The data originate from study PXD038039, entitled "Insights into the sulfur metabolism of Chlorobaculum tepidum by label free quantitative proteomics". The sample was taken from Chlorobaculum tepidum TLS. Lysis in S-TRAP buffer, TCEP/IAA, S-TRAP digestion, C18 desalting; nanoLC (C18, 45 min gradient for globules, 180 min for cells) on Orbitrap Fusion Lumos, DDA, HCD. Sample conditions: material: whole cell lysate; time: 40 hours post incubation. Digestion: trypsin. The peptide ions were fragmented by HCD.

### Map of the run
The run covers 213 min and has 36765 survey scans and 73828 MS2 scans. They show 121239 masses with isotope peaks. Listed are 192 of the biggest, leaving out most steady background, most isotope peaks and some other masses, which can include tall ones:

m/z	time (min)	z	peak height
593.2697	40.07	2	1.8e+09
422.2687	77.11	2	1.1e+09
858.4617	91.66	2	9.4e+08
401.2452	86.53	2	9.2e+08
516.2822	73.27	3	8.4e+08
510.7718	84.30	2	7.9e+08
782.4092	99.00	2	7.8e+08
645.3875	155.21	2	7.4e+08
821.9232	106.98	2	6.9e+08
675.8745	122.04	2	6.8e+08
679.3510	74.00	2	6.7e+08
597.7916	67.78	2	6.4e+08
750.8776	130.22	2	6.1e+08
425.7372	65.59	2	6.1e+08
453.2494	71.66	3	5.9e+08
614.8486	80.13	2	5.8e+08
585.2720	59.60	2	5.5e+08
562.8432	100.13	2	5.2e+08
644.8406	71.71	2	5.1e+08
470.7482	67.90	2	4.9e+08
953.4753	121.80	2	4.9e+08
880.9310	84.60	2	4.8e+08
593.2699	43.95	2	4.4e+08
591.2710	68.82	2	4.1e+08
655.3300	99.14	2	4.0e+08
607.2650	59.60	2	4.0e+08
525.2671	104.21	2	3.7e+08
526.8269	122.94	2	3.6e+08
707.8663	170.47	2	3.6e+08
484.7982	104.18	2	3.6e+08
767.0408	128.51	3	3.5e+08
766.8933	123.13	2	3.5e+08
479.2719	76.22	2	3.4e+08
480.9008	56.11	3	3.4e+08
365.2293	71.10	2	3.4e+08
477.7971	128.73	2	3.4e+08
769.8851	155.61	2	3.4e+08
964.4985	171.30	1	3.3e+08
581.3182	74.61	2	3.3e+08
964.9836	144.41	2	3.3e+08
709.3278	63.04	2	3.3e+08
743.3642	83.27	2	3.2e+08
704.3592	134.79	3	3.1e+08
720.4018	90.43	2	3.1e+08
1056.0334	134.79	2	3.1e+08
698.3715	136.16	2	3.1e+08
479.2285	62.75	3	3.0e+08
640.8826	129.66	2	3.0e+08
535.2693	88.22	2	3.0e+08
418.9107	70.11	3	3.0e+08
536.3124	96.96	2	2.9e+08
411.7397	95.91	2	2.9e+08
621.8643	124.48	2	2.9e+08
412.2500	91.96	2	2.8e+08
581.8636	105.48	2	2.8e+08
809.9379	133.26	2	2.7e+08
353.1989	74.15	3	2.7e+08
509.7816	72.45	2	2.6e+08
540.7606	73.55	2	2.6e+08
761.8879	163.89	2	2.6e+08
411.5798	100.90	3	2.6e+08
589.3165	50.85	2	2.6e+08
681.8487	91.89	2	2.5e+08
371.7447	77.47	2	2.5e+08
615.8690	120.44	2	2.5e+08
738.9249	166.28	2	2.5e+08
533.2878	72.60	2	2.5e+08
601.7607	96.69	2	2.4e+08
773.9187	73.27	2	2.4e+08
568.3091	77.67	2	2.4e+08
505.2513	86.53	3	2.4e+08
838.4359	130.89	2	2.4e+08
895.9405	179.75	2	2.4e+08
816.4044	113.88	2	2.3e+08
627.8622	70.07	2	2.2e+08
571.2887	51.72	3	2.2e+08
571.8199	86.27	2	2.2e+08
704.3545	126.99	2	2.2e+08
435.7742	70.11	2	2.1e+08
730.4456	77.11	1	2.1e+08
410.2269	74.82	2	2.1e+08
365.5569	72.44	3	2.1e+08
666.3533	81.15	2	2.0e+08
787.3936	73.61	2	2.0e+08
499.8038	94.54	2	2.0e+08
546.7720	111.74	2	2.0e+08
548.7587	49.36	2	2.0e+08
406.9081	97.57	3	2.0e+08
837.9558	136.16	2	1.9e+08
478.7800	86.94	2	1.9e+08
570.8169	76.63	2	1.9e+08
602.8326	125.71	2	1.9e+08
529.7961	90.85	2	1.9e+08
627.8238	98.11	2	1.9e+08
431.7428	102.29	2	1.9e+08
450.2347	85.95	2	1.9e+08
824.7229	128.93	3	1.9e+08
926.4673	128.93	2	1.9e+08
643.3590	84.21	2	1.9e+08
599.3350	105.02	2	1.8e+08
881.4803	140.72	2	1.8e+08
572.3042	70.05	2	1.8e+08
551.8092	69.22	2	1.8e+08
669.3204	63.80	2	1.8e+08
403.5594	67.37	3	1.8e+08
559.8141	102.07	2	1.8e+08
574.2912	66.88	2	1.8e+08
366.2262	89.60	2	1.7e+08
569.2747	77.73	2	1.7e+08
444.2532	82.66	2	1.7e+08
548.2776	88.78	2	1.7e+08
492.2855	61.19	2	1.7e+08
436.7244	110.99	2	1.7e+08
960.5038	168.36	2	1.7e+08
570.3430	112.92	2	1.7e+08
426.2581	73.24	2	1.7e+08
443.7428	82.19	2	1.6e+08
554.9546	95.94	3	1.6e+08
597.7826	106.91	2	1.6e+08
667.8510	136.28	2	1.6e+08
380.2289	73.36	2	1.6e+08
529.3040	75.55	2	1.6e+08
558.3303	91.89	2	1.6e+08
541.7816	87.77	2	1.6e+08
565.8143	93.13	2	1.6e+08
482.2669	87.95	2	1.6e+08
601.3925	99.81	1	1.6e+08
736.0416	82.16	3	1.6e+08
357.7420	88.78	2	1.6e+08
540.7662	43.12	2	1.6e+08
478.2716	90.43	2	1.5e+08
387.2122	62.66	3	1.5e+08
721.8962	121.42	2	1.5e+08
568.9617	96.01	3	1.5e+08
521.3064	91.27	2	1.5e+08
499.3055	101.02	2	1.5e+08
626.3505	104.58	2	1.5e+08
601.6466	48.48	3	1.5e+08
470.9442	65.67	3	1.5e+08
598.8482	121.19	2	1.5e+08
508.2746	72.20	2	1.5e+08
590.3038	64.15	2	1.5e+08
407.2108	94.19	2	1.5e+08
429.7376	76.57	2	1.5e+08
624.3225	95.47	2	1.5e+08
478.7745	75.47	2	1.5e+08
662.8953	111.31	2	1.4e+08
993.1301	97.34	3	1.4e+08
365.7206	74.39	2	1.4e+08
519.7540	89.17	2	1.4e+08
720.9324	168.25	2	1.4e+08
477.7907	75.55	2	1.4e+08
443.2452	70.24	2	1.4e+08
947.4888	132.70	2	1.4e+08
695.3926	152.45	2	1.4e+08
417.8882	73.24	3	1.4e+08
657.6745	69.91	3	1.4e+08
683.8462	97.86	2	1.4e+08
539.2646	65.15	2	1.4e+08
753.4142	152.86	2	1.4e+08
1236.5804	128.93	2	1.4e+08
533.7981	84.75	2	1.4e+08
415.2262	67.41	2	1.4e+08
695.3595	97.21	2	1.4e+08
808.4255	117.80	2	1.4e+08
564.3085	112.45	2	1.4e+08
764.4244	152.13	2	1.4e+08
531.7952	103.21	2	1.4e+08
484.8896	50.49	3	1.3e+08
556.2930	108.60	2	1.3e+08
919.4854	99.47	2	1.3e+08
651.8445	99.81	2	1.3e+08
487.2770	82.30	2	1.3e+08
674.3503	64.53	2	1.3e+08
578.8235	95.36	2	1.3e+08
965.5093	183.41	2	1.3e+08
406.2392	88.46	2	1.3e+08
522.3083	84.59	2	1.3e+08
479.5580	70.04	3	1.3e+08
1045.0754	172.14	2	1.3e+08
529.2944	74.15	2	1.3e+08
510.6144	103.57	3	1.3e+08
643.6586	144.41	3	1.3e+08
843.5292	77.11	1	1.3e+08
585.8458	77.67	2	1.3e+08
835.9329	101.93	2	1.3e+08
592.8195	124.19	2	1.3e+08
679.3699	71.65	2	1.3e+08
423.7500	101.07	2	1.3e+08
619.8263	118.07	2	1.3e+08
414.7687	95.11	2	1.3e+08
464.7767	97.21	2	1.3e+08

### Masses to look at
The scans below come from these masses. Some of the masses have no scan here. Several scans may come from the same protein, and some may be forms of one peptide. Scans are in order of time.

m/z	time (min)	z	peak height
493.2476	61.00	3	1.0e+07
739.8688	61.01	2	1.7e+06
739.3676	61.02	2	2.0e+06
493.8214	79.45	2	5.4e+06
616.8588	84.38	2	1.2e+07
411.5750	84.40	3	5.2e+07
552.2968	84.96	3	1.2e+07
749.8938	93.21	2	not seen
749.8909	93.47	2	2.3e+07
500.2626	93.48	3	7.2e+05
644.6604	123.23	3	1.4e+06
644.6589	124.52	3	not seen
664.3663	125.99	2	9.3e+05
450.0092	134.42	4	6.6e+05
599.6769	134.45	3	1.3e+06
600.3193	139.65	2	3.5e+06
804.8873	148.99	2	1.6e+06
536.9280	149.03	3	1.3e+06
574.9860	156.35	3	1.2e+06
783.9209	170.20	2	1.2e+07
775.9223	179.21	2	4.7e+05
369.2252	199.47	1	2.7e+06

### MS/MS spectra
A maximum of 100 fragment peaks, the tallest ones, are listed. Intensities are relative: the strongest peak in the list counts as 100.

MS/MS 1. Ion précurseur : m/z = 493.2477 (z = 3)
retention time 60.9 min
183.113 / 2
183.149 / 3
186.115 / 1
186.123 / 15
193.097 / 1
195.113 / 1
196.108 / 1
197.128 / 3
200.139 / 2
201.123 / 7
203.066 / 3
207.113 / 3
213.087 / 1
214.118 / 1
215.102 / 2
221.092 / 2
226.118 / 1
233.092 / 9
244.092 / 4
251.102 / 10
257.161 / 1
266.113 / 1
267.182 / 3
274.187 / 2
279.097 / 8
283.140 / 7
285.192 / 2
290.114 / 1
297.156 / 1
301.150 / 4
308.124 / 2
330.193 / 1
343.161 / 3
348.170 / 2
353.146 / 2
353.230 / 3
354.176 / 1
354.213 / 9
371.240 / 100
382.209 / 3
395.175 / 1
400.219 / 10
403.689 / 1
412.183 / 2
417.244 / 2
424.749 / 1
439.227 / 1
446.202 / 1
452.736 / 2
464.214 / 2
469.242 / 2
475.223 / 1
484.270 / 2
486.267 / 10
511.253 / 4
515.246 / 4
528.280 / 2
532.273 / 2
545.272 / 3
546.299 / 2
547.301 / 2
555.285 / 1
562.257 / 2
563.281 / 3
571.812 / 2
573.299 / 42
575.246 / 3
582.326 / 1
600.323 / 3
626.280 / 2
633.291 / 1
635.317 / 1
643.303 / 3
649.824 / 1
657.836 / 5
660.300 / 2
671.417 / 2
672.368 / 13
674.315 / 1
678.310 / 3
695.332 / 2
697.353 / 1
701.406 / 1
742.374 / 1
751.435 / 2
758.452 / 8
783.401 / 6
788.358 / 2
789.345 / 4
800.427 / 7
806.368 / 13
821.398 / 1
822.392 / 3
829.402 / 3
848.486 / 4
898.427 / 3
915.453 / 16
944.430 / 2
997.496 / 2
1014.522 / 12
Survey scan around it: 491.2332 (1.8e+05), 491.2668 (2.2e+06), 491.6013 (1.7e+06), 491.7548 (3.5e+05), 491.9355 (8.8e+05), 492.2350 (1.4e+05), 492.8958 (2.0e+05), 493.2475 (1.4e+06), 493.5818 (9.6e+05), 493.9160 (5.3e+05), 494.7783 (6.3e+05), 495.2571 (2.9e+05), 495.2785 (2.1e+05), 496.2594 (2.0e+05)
Annotated peaks: 274.187: y(2); 371.240: y(3); 186.123: y(3)²⁺; 486.267: y(4); 573.299: y(5); 672.368: y(6); 800.427: y(7); 915.453: y(8); 1014.522: y(9); 571.812: y(10)²⁺; 600.323: y(11)²⁺; 657.836: y(12)²⁺; 279.097: b(2); 464.214: b(4); 563.281: b(5); 678.310: b(6); 806.368: b(7); 403.689: b(7)²⁺; 257.161: y(2)-NH3; 353.230: y(3)-H2O; 354.213: y(3)-NH3; 469.242: y(4)-NH3; 555.285: y(5)-H2O; 783.401: y(7)-NH3; 898.427: y(8)-NH3; 997.496: y(9)-NH3; 446.202: b(4)-H2O; 545.272: b(5)-H2O; 660.300: b(6)-H2O; 788.358: b(7)-H2O; 789.345: b(7)-NH3; 395.175: b(7)-NH3²⁺; 643.303: b(12)-H2O²⁺; 251.102: a(2); 308.124: a(3); 197.128: int PV; 203.066: int SD; 213.087: int DP; 215.102: int VD; 244.092: int DQ; 285.192: int GKV; 301.150: int DGK; 343.161: int VDQ; 400.219: int DGKV
Best match: YDGKVDQVSDPVR (prob. 0.99)
Protein: DNA-directed RNA polymerase subunit beta' (rpoC, Q8KG14)

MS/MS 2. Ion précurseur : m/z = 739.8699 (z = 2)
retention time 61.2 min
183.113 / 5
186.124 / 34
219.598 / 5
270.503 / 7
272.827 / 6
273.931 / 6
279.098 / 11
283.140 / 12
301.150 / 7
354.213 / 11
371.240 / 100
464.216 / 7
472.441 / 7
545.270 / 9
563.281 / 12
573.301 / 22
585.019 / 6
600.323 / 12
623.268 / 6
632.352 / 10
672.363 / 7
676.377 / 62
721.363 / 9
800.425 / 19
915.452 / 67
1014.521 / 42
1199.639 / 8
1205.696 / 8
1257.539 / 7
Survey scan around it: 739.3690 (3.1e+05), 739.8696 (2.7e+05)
Annotated peaks: 371.240: y(3); 573.301: y(5); 672.363: y(6); 800.425: y(7); 915.452: y(8); 1014.521: y(9); 1199.639: y(11); 600.323: y(11)²⁺; 279.098: b(2); 464.216: b(4); 563.281: b(5); 354.213: y(3)-NH3; 545.270: b(5)-H2O; 186.124: int GK; 301.150: int DGK
Best match: YDGKVDQVSDPVR with an M+1 precursor (prob. 0.99)
Protein: DNA-directed RNA polymerase subunit beta' (rpoC, Q8KG14)

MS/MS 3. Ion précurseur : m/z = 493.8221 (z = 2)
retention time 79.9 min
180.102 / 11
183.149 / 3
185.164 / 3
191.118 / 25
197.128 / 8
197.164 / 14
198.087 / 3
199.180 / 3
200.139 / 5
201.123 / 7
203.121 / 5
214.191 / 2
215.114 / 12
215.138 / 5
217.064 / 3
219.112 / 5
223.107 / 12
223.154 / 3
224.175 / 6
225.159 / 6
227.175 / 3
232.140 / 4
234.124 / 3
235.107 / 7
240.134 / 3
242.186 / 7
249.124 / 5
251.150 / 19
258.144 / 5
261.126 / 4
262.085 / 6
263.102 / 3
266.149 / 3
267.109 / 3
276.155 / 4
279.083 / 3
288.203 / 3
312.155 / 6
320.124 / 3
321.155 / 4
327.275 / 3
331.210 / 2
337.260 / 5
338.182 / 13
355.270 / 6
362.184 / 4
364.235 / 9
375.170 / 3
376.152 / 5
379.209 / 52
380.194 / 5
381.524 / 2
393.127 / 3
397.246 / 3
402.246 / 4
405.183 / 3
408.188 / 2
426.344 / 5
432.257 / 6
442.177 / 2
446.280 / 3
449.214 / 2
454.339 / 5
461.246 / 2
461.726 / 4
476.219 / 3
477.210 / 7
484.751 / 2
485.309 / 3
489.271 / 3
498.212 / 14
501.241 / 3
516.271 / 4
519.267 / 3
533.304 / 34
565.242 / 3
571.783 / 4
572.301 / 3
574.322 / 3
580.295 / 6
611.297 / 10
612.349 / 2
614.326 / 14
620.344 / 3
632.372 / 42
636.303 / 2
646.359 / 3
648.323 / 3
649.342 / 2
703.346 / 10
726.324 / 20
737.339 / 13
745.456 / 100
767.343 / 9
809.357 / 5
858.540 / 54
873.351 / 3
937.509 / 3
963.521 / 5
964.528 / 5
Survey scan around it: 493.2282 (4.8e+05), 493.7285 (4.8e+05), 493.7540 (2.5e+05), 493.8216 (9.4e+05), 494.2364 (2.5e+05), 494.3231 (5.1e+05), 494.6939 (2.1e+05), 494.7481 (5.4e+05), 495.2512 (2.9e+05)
Annotated peaks: 232.140: y(2); 331.210: y(3); 432.257: y(4); 533.304: y(5); 632.372: y(6); 745.456: y(7); 858.540: y(8); 242.186: b(2); 355.270: b(3); 454.339: b(4); 215.114: y(2)-NH3; 224.175: b(2)-H2O; 225.159: b(2)-NH3; 337.260: b(3)-H2O; 214.191: a(2); 327.275: a(3); 426.344: a(4); 485.309: precursor-NH3²⁺; 240.134: int TVG-H2O; 258.144: int TVG
Best match: KLLVTTVGR (prob. 0.99)
Protein: DNA-directed RNA polymerase subunit beta' (rpoC, Q8KG14)

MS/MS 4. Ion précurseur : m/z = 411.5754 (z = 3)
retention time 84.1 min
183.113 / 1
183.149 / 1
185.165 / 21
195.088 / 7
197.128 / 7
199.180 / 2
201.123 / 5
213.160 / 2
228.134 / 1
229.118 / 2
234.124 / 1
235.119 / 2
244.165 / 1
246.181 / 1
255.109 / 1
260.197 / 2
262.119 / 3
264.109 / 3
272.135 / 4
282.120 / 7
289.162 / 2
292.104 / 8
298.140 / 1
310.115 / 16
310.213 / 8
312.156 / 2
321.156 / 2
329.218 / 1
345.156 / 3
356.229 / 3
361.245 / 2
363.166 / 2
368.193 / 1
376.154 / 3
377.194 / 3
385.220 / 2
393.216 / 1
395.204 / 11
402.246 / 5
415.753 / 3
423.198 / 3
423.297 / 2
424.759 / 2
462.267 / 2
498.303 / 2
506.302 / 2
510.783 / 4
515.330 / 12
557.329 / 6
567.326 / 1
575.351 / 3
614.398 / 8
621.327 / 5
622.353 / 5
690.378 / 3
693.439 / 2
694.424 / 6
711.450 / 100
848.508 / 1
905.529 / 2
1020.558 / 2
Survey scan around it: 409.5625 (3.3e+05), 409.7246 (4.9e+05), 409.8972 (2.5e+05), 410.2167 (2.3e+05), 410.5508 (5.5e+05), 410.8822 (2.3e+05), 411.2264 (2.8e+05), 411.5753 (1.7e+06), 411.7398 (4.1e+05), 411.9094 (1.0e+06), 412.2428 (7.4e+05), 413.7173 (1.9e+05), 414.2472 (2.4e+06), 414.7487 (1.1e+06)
Annotated peaks: 289.162: y(2); 402.246: y(3); 515.330: y(4); 614.398: y(5); 711.450: y(6); 356.229: y(6)²⁺; 848.508: y(7); 424.759: y(7)²⁺; 905.529: y(8); 1020.558: y(9); 510.783: y(9)²⁺; 567.326: y(10)²⁺; 213.160: b(2); 272.135: y(2)-NH3; 385.220: y(3)-NH3; 498.303: y(4)-NH3; 694.424: y(6)-NH3; 185.165: a(2); 195.088: int GH; 197.128: int PV; 201.123: int ID-CO; 228.134: int LN; 229.118: int ID; 235.119: int HP; 310.115: int DGH; 310.213: int PVL; 423.198: int IDGH; 423.297: int PVLL
Best match: VIDGHPVLLNR (prob. 0.99)
Protein: DNA-directed RNA polymerase subunit beta' (rpoC, Q8KG14)

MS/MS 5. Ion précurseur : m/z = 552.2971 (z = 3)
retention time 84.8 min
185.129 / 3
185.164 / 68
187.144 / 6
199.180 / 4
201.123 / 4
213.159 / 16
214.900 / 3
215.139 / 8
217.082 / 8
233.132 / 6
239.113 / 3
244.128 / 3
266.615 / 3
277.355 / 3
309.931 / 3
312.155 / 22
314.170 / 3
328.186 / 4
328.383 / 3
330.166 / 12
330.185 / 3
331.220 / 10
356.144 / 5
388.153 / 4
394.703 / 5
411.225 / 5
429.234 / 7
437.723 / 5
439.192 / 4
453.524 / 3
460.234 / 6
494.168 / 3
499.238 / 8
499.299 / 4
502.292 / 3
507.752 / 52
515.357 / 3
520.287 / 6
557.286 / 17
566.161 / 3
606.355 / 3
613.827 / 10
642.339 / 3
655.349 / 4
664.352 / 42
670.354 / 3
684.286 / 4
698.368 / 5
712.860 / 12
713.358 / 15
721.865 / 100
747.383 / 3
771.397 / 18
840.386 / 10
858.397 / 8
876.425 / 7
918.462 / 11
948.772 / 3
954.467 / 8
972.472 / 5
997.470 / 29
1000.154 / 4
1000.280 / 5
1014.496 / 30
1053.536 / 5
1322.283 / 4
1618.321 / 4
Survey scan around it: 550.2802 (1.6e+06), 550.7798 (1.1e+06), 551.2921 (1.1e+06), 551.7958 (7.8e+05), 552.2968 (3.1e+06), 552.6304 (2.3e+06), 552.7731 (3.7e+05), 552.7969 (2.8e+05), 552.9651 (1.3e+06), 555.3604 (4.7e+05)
Annotated peaks: 331.220: y(2); 330.185: y(5)²⁺; 394.703: y(6)²⁺; 1014.496: y(8); 507.752: y(8)²⁺; 557.286: y(9)²⁺; 613.827: y(10)²⁺; 664.352: y(11)²⁺; 721.865: y(12)²⁺; 771.397: y(13)²⁺; 213.159: b(2); 328.186: b(3); 429.234: b(4); 997.470: y(8)-NH3; 499.238: y(8)-NH3²⁺; 655.349: y(11)-H2O²⁺; 712.860: y(12)-H2O²⁺; 713.358: y(12)-NH3²⁺; 411.225: b(4)-H2O; 185.164: a(2); 187.144: int TL-CO; 215.139: int TL; 217.082: int DT; 312.155: int DTL-H2O; 330.166: int DTL; 356.144: int PEE; 684.286: int PEEQAE
Best match: LVDTLVPEEQAERR (prob. 0.99)
Protein: DNA-directed RNA polymerase subunit beta' (rpoC, Q8KG14)

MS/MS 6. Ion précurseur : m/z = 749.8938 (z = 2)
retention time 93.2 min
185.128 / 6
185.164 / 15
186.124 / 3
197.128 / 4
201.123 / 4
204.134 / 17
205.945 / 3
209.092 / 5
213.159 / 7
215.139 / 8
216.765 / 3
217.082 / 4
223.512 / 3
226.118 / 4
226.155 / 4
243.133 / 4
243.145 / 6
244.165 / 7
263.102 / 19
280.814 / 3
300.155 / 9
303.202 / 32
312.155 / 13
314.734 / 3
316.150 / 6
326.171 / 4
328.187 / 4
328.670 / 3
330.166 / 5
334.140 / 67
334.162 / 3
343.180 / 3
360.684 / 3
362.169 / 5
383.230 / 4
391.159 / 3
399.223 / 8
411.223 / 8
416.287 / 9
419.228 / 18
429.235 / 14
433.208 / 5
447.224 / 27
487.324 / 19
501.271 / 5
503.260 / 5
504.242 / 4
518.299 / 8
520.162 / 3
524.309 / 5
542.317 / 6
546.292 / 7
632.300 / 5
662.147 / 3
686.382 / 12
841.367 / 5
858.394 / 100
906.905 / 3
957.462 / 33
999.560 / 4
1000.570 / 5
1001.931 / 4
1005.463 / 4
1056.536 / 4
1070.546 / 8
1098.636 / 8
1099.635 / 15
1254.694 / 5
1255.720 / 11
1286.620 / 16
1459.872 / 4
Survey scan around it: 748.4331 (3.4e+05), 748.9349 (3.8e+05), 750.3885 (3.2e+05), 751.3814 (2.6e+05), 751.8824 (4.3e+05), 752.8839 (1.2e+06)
Compared with scan 5, the neutral mass is about 156.10 Da lighter. Recurring here: scan 5's b(2), b(3) and b(4). Shifted by that mass: that scan's y(8) to 858.394 (y(7) here).
Annotated peaks: 503.260: y(4); 632.300: y(5); 858.394: y(7); 957.462: y(8); 1070.546: y(9); 1286.620: y(11); 213.159: b(2); 328.187: b(3); 429.235: b(4); 542.317: b(5); 841.367: y(7)-NH3; 411.223: b(4)-H2O; 524.309: b(5)-H2O; 185.164: a(2); 312.155: int DTL-H2O; 316.150: int VDT; 326.171: int VPE; 330.166: int DTL
Best match: LVDTLVPEEQAER (prob. 0.99)
Protein: DNA-directed RNA polymerase subunit beta' (rpoC, Q8KG14)

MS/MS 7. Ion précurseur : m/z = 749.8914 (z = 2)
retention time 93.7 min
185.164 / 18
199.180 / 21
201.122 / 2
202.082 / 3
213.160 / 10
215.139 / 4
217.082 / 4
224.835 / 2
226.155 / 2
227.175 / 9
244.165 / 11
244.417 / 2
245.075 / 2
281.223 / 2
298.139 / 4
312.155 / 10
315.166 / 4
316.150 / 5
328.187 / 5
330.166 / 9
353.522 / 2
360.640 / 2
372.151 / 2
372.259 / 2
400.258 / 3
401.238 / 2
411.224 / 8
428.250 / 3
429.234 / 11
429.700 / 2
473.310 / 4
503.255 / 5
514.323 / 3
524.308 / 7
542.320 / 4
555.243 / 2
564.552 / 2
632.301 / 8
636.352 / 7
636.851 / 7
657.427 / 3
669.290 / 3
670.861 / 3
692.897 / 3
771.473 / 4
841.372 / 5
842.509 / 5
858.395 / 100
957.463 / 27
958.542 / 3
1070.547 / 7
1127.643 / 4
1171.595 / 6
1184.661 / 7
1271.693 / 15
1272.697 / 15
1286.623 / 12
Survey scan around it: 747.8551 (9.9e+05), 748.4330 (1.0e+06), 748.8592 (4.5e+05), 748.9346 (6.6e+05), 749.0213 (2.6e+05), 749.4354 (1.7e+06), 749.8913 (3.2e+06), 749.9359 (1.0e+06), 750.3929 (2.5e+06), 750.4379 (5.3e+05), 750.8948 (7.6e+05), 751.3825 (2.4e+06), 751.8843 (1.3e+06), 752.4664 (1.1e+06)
The same precursor as scan 6. Shared peaks include that scan's b(4), b(5), y(4), y(5), y(7), y(8), y(9) and y(11).
Annotated peaks: 503.255: y(4); 632.301: y(5); 858.395: y(7); 429.700: y(7)²⁺; 957.463: y(8); 1070.547: y(9); 1171.595: y(10); 1286.623: y(11); 213.160: b(2); 328.187: b(3); 429.234: b(4); 542.320: b(5); 841.372: y(7)-NH3; 411.224: b(4)-H2O; 524.308: b(5)-H2O; 185.164: a(2); 401.238: a(4); 514.323: a(5); 215.139: int TL; 217.082: int DT; 298.139: int VDT-H2O; 312.155: int DTL-H2O; 316.150: int VDT; 330.166: int DTL; 555.243: int PEEQA
Best match: LVDTLVPEEQAER (prob. 0.99)
Protein: DNA-directed RNA polymerase subunit beta' (rpoC, Q8KG14)

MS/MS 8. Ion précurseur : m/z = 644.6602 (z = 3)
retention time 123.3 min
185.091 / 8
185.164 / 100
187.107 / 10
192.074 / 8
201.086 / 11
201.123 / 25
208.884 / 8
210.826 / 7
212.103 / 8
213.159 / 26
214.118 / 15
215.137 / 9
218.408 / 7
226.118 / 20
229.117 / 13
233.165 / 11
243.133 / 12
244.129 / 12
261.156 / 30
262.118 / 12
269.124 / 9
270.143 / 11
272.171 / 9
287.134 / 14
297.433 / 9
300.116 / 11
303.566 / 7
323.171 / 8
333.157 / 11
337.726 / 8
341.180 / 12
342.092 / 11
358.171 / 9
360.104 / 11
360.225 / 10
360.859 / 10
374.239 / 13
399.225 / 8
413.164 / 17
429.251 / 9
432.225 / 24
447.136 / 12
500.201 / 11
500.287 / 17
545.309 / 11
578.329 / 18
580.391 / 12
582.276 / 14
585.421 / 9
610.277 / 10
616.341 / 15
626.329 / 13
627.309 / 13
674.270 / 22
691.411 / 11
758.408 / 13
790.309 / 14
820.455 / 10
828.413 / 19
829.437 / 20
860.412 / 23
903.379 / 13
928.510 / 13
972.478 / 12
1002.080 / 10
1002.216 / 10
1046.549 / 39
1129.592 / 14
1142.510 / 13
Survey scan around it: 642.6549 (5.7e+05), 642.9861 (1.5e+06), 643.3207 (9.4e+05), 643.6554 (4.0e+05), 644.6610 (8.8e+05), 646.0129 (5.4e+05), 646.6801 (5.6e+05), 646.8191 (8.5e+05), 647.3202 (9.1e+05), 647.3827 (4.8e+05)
Annotated peaks: 261.156: y(2); 374.239: y(3); 578.329: y(5); 691.411: y(6); 820.455: y(7); 1046.549: y(9); 860.412: y(14)²⁺; 213.159: b(2); 360.225: b(3); 244.129: y(2)-NH3; 1129.592: y(10)-CH4SO; 828.413: y(14)-CH4SO²⁺; 185.164: a(2); 432.225: int GFIN
Best match: VIFNQHM(+15.99)PEEIGFINK (prob. 0.99)
Protein: DNA-directed RNA polymerase subunit beta' (rpoC, Q8KG14)

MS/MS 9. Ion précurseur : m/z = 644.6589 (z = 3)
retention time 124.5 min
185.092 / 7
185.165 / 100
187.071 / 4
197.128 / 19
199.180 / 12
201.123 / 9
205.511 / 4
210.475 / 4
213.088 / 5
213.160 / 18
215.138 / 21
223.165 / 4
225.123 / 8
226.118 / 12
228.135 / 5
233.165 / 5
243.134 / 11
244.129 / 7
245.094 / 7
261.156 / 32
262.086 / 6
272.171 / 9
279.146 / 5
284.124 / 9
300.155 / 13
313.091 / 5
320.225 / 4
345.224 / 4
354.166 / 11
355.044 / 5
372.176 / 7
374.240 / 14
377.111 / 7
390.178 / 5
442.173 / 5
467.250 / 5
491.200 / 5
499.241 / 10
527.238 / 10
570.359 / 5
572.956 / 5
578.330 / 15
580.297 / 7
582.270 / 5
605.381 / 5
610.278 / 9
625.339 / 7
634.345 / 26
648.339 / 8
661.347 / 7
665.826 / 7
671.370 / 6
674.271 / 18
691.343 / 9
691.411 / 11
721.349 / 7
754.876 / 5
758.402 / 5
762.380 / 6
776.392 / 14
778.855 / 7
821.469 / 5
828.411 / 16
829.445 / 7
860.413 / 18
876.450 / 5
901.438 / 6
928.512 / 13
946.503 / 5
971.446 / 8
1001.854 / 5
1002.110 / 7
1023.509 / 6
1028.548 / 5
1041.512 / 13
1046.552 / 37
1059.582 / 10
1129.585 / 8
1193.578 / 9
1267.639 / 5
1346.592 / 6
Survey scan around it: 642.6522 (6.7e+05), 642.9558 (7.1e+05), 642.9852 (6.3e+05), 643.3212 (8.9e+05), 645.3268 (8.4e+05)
The same precursor as scan 8. The peaks in common include that scan's b(2), y(2), y(3), y(5), y(6), y(9) and y(14)²⁺.
Annotated peaks: 261.156: y(2); 374.240: y(3); 578.330: y(5); 691.411: y(6); 1046.552: y(9); 1193.578: y(10); 665.826: y(11)²⁺; 860.413: y(14)²⁺; 213.160: b(2); 244.129: y(2)-NH3; 1028.548: y(9)-H2O; 1129.585: y(10)-CH4SO; 721.349: y(12)-NH3²⁺; 828.411: y(14)-CH4SO²⁺; 185.165: a(2); 300.155: int EIG; 354.166: int EEI-H2O; 372.176: int EEI; 390.178: int FNQ; 527.238: int FNQH
Best match: VIFNQHM(+15.99)PEEIGFINK (prob. 0.99)
Protein: DNA-directed RNA polymerase subunit beta' (rpoC, Q8KG14)

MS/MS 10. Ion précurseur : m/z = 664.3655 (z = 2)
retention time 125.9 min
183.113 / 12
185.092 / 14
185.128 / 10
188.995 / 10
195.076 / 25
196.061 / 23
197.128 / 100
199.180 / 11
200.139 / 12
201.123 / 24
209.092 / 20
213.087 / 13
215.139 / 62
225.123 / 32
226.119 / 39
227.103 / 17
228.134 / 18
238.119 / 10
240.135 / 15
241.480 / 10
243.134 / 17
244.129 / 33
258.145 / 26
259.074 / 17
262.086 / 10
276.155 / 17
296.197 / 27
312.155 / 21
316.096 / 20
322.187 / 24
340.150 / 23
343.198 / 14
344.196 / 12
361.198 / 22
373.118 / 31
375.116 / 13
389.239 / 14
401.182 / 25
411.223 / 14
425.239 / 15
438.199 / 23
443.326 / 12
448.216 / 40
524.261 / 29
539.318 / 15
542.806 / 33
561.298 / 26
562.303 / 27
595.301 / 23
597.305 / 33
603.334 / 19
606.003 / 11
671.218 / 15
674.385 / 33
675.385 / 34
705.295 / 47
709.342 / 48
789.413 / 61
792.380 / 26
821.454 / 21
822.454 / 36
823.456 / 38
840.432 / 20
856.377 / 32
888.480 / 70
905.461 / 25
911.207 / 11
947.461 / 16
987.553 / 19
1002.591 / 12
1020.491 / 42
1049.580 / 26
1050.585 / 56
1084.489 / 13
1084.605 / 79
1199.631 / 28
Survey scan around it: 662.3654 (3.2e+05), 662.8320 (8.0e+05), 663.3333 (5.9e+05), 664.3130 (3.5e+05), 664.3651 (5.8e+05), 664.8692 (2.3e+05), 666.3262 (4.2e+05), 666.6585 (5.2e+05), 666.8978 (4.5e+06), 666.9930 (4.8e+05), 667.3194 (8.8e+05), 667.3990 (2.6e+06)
Annotated peaks: 276.155: y(2); 389.239: y(3); 603.334: y(5); 789.413: y(6); 888.480: y(7); 987.553: y(8); 1084.605: y(9); 542.806: y(9)²⁺; 1199.631: y(10); 244.129: b(2); 539.318: b(5); 840.432: b(7); 258.145: y(2)-H2O; 226.119: b(2)-H2O; 227.103: b(2)-NH3; 296.197: int PVV; 312.155: int DPV; 401.182: int VWD; 411.223: int DPVV; 597.305: int PVVWD
Best match: KDPVVWDVLEK (prob. 0.99)
Protein: DNA-directed RNA polymerase subunit beta' (rpoC, Q8KG14)
Probably co-isolated: EM(+15.99)GGLFILGSER/2 at m/z 662.83, with 448.216: y(4); 561.298: y(5); 674.385: y(6); 821.454: y(7)

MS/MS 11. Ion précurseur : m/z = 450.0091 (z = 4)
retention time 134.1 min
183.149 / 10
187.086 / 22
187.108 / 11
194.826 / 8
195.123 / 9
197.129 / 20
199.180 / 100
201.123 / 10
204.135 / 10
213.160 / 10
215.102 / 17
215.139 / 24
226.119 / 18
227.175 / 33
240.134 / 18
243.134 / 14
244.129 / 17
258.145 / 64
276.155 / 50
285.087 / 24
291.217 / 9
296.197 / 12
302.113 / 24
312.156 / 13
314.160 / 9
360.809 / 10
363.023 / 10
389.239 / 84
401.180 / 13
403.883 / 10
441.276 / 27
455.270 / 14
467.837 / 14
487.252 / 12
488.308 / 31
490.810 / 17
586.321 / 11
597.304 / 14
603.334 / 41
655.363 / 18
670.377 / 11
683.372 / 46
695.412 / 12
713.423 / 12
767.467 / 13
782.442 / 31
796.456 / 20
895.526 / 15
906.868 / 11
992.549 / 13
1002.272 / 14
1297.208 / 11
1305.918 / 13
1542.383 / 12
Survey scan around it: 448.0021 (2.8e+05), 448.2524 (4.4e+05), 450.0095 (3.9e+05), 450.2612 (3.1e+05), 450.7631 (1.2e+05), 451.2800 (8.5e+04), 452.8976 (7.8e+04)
Against scan 10, this peptide measures about 469.29 Da heavier. Recurring here: that scan's y(2), y(3) and y(5). Shifted by that mass: that scan's b(2) to 713.423 (b(6) here).
Annotated peaks: 276.155: y(2); 389.239: y(3); 195.123: y(3)²⁺; 488.308: y(4); 603.334: y(5); 227.175: b(2); 713.423: b(6); 455.270: b(8)²⁺; 655.363: b(11)²⁺; 258.145: y(2)-H2O; 695.412: b(6)-H2O; 199.180: a(2); 187.108: int DV-CO; 197.129: int PV; 213.160: int VL; 215.102: int DV; 215.139: int LE-CO; 243.134: int LE; 244.129: int DK; 296.197: int PVV; 302.113: int WD; 312.156: int DPV; 401.180: int VWD; 487.252: int DKKD; 597.304: int PVVWD
Best match: LIDKKDPVVWDVLEK (prob. 0.99)
Protein: DNA-directed RNA polymerase subunit beta' (rpoC, Q8KG14)

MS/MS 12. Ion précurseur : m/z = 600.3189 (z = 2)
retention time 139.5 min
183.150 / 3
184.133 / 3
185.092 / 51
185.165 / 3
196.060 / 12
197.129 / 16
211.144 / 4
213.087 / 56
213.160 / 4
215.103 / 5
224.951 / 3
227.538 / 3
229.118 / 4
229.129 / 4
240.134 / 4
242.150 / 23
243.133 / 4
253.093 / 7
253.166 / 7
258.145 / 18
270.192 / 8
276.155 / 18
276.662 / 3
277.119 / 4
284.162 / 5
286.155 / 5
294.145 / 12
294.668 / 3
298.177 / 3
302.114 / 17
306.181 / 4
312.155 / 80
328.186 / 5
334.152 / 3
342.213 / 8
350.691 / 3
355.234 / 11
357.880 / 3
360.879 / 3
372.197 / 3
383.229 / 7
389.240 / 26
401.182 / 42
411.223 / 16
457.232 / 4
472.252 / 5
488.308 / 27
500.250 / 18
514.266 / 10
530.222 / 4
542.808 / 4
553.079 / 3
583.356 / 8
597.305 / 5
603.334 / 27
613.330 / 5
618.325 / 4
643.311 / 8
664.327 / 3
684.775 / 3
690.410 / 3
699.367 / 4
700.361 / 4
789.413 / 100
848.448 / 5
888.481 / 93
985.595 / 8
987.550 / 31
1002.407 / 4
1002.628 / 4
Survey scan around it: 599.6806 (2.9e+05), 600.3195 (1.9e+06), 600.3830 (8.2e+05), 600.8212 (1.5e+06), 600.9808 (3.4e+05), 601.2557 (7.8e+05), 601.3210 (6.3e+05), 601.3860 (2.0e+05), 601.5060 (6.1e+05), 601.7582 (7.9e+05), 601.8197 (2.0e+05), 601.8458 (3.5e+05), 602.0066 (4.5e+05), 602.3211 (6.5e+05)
Relative to scan 10, the neutral mass is about 128.09 Da lighter. Recurring here: scan 10's y(2), y(3), y(5), y(6), y(7), y(8) and y(9)²⁺. Shifted by that mass: scan 10's b(5) to 411.223 (b(4) here).
Annotated peaks: 276.155: y(2); 389.240: y(3); 488.308: y(4); 603.334: y(5); 789.413: y(6); 888.481: y(7); 987.550: y(8); 542.808: y(9)²⁺; 213.087: b(2); 312.155: b(3); 411.223: b(4); 597.305: b(5); 258.145: y(2)-H2O; 294.145: b(3)-H2O; 185.092: a(2); 284.162: a(3); 383.229: a(4); 185.165: int VL-CO; 197.129: int PV; 213.160: int VL; 215.103: int DV; 243.133: int LE; 286.155: int VW; 302.114: int WD; 328.186: int DVL; 401.182: int VWD; 457.232: int DVLE; 500.250: int VVWD; 514.266: int WDVL
Best match: DPVVWDVLEK (prob. 0.99)
Protein: DNA-directed RNA polymerase subunit beta' (rpoC, Q8KG14)

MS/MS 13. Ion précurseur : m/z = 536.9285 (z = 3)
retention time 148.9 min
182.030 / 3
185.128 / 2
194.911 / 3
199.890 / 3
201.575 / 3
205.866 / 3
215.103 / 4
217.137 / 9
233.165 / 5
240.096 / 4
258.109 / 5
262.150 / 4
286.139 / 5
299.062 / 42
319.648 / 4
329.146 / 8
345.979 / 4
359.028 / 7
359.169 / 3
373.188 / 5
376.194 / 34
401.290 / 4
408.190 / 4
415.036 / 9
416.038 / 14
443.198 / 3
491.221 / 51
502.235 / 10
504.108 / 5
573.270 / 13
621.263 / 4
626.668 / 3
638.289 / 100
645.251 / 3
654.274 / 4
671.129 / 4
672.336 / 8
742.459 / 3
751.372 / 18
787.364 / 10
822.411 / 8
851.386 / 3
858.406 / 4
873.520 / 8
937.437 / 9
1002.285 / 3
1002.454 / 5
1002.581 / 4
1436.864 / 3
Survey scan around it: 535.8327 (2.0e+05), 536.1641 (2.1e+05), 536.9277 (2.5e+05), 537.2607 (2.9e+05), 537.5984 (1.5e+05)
Annotated peaks: 262.150: y(2); 376.194: y(3); 491.221: y(4); 638.289: y(5); 319.648: y(5)²⁺; 751.372: y(6); 822.411: y(7); 937.437: y(8); 373.188: b(3); 502.235: b(4); 573.270: b(5); 672.336: b(6); 787.364: b(7); 858.406: b(8); 359.169: y(3)-NH3; 621.263: y(5)-NH3; 217.137: a(2); 185.128: int AL; 215.103: int VD; 240.096: int QE-H2O; 258.109: int QE; 286.139: int AVD; 329.146: int QEA
Best match: MLQEAVDALFDNSR (prob. 0.99)
Protein: DNA-directed RNA polymerase subunit beta' (rpoC, Q8KG14)

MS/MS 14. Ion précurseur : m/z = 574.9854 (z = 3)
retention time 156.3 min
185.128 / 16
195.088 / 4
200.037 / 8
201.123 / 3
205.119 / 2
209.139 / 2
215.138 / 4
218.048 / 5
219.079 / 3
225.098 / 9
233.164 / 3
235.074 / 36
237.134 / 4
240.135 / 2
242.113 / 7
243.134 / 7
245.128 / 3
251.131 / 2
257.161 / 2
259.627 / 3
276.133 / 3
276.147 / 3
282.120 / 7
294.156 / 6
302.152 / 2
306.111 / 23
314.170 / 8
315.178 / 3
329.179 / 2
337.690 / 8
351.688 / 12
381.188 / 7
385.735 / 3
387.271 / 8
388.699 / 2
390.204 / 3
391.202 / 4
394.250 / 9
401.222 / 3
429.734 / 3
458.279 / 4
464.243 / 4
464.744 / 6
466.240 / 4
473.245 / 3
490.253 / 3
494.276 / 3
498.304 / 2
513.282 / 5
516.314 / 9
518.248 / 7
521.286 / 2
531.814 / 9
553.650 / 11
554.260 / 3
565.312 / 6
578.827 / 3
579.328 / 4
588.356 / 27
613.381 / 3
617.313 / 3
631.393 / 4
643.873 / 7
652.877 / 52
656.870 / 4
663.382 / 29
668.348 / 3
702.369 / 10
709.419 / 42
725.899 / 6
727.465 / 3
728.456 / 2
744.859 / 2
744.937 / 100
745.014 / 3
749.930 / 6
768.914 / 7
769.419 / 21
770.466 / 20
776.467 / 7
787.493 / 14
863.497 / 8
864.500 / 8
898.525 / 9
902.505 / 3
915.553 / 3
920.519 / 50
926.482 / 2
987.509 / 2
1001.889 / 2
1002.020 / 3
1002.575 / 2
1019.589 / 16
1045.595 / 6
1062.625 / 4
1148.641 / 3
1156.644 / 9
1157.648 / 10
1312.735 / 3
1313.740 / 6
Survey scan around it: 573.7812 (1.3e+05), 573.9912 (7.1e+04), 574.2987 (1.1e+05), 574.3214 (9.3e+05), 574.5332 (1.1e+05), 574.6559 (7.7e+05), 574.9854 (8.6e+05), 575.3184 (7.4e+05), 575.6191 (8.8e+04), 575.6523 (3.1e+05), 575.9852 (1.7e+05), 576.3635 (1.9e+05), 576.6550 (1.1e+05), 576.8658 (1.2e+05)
Annotated peaks: 787.493: y(6); 394.250: y(6)²⁺; 915.553: y(7); 458.279: y(7)²⁺; 1062.625: y(8); 531.814: y(8)²⁺; 588.356: y(9)²⁺; 652.877: y(10)²⁺; 709.419: y(11)²⁺; 744.937: y(12)²⁺; 235.074: b(2); 306.111: b(3); 770.466: y(6)-NH3; 385.735: y(6)-NH3²⁺; 898.525: y(7)-NH3; 1045.595: y(8)-NH3; 643.873: y(10)-H2O²⁺; 242.113: b(3)-CH4SO; 553.650: precursor-CH4SO³⁺; 185.128: int AI; 215.138: int IE-CO; 219.079: int M(+15.99)A; 243.134: int IE; 245.128: int PF; 276.133: int FQ; 314.170: int AIE; 390.204: int ELF; 613.381: int PFVIR
Best match: SM(+15.99)AIELFQPFVIRR (prob. 0.99)
Protein: DNA-directed RNA polymerase subunit beta' (rpoC, Q8KG14)

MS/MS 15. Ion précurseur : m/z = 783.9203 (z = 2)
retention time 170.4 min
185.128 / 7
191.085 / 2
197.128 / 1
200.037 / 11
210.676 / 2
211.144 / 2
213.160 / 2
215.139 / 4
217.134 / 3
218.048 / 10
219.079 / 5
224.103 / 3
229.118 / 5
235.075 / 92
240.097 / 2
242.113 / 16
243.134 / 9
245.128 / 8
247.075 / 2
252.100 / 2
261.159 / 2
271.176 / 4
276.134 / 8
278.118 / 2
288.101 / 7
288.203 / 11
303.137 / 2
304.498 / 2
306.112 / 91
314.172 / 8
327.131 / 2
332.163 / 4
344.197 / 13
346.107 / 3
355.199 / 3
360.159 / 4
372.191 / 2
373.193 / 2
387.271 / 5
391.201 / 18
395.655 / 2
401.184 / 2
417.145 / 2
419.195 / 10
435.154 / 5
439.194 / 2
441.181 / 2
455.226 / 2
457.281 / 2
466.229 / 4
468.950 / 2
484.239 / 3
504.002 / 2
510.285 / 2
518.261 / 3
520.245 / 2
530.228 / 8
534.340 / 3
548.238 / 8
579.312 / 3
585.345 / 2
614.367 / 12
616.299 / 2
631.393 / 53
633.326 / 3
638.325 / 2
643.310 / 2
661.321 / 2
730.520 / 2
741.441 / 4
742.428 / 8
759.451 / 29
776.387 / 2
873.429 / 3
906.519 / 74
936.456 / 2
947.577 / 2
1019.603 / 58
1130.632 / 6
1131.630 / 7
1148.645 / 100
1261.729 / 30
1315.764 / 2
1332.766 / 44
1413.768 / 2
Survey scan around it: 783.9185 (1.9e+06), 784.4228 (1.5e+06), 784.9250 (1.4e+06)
Against scan 14, the neutral mass is about 156.11 Da lighter. Recurring here: scan 14's b(2) and b(3). Shifted by that mass: that scan's y(6) to 631.393 (y(5) here), y(7) to 759.451 (y(6) here), y(8) to 906.519 (y(7) here).
Annotated peaks: 288.203: y(2); 387.271: y(3); 534.340: y(4); 631.393: y(5); 759.451: y(6); 906.519: y(7); 1019.603: y(8); 1148.645: y(9); 1261.729: y(10); 1332.766: y(11); 235.075: b(2); 306.112: b(3); 419.195: b(4); 548.238: b(5); 661.321: b(6); 936.456: b(8); 271.176: y(2)-NH3; 614.367: y(5)-NH3; 742.428: y(6)-NH3; 1130.632: y(9)-H2O; 242.113: b(3)-CH4SO; 288.101: b(3)-H2O; 355.199: b(4)-CH4SO; 401.184: b(4)-H2O; 484.239: b(5)-CH4SO; 530.228: b(5)-H2O; 643.310: b(6)-H2O; 278.118: a(3); 391.201: a(4); 520.245: a(5); 633.326: a(6); 185.128: int AI; 191.085: int M(+15.99)A-CO; 213.160: int VI; 215.139: int IE-CO; 217.134: int PF-CO; 219.079: int M(+15.99)A; 243.134: int IE; 245.128: int PF; 261.159: int LF; 276.134: int FQ; 314.172: int AIE; 332.163: int M(+15.99)AI; 344.197: int PFV; 457.281: int PFVI; 518.261: int ELFQ; 1131.630: y(9)-H2O iso1
Best match: SM(+15.99)AIELFQPFVIR (prob. 0.99)
Protein: DNA-directed RNA polymerase subunit beta' (rpoC, Q8KG14)

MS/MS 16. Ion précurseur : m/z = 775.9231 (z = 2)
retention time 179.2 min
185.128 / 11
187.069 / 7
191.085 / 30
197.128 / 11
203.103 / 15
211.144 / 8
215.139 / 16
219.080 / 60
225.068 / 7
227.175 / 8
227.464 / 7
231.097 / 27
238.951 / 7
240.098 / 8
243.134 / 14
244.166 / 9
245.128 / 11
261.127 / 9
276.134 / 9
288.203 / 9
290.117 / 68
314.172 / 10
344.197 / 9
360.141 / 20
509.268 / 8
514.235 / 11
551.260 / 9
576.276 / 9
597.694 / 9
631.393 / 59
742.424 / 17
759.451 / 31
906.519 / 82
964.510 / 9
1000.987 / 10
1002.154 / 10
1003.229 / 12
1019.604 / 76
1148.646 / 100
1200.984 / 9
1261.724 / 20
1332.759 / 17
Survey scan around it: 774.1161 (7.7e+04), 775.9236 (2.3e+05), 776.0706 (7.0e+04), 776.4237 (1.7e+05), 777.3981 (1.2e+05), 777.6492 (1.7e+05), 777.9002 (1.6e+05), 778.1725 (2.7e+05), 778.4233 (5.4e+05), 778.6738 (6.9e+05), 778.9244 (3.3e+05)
Relative to scan 15, the neutral mass is about 15.99 Da lighter. Shared peaks include scan 15's y(2), y(5), y(6), y(7), y(8), y(9), y(10) and y(11). Shifted by that mass: scan 15's b(2) to 219.080, b(3) to 290.117.
Annotated peaks: 288.203: y(2); 631.393: y(5); 759.451: y(6); 906.519: y(7); 1019.604: y(8); 1148.646: y(9); 1261.724: y(10); 1332.759: y(11); 219.080: b(2); 290.117: b(3); 742.424: y(6)-NH3; 514.235: b(5)-H2O; 191.085: a(2); 185.128: int AI; 215.139: int IE-CO; 243.134: int IE; 245.128: int PF; 276.134: int FQ; 314.172: int AIE; 344.197: int PFV
Best match: SMAIELFQPFVIR (prob. 0.99)
Protein: DNA-directed RNA polymerase subunit beta' (rpoC, Q8KG14)

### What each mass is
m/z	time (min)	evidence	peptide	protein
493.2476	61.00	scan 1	YDGKVDQVSDPVR	rpoC
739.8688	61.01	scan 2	YDGKVDQVSDPVR with an M+1 precursor	rpoC
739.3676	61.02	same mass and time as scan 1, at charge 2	YDGKVDQVSDPVR	rpoC
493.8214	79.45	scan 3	KLLVTTVGR	rpoC
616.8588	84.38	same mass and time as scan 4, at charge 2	VIDGHPVLLNR	rpoC
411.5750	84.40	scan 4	VIDGHPVLLNR	rpoC
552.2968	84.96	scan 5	LVDTLVPEEQAERR	rpoC
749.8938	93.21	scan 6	LVDTLVPEEQAER	rpoC
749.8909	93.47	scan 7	LVDTLVPEEQAER	rpoC
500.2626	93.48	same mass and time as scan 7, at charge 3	LVDTLVPEEQAER	rpoC
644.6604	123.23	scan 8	VIFNQHM(+15.99)PEEIGFINK	rpoC
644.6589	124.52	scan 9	VIFNQHM(+15.99)PEEIGFINK	rpoC
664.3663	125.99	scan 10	KDPVVWDVLEK	rpoC
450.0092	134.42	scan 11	LIDKKDPVVWDVLEK	rpoC
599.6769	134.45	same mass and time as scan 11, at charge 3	LIDKKDPVVWDVLEK	rpoC
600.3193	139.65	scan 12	DPVVWDVLEK	rpoC
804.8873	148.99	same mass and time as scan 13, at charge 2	MLQEAVDALFDNSR	rpoC
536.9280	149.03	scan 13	MLQEAVDALFDNSR	rpoC
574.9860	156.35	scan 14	SM(+15.99)AIELFQPFVIRR	rpoC
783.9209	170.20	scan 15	SM(+15.99)AIELFQPFVIR	rpoC
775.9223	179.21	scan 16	SMAIELFQPFVIR	rpoC
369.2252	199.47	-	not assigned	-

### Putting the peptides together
- Scans 1, 2, 3, 4, 5, 6, 7, 8, 9, 10, 11, 12, 13, 14, 15 and 16: 12 peptides of DNA-directed RNA polymerase subunit beta' (rpoC, Q8KG14). These scans cover residues 336-349, 410-423, 439-464, 591-617 and 628-652 of its 1490 residues.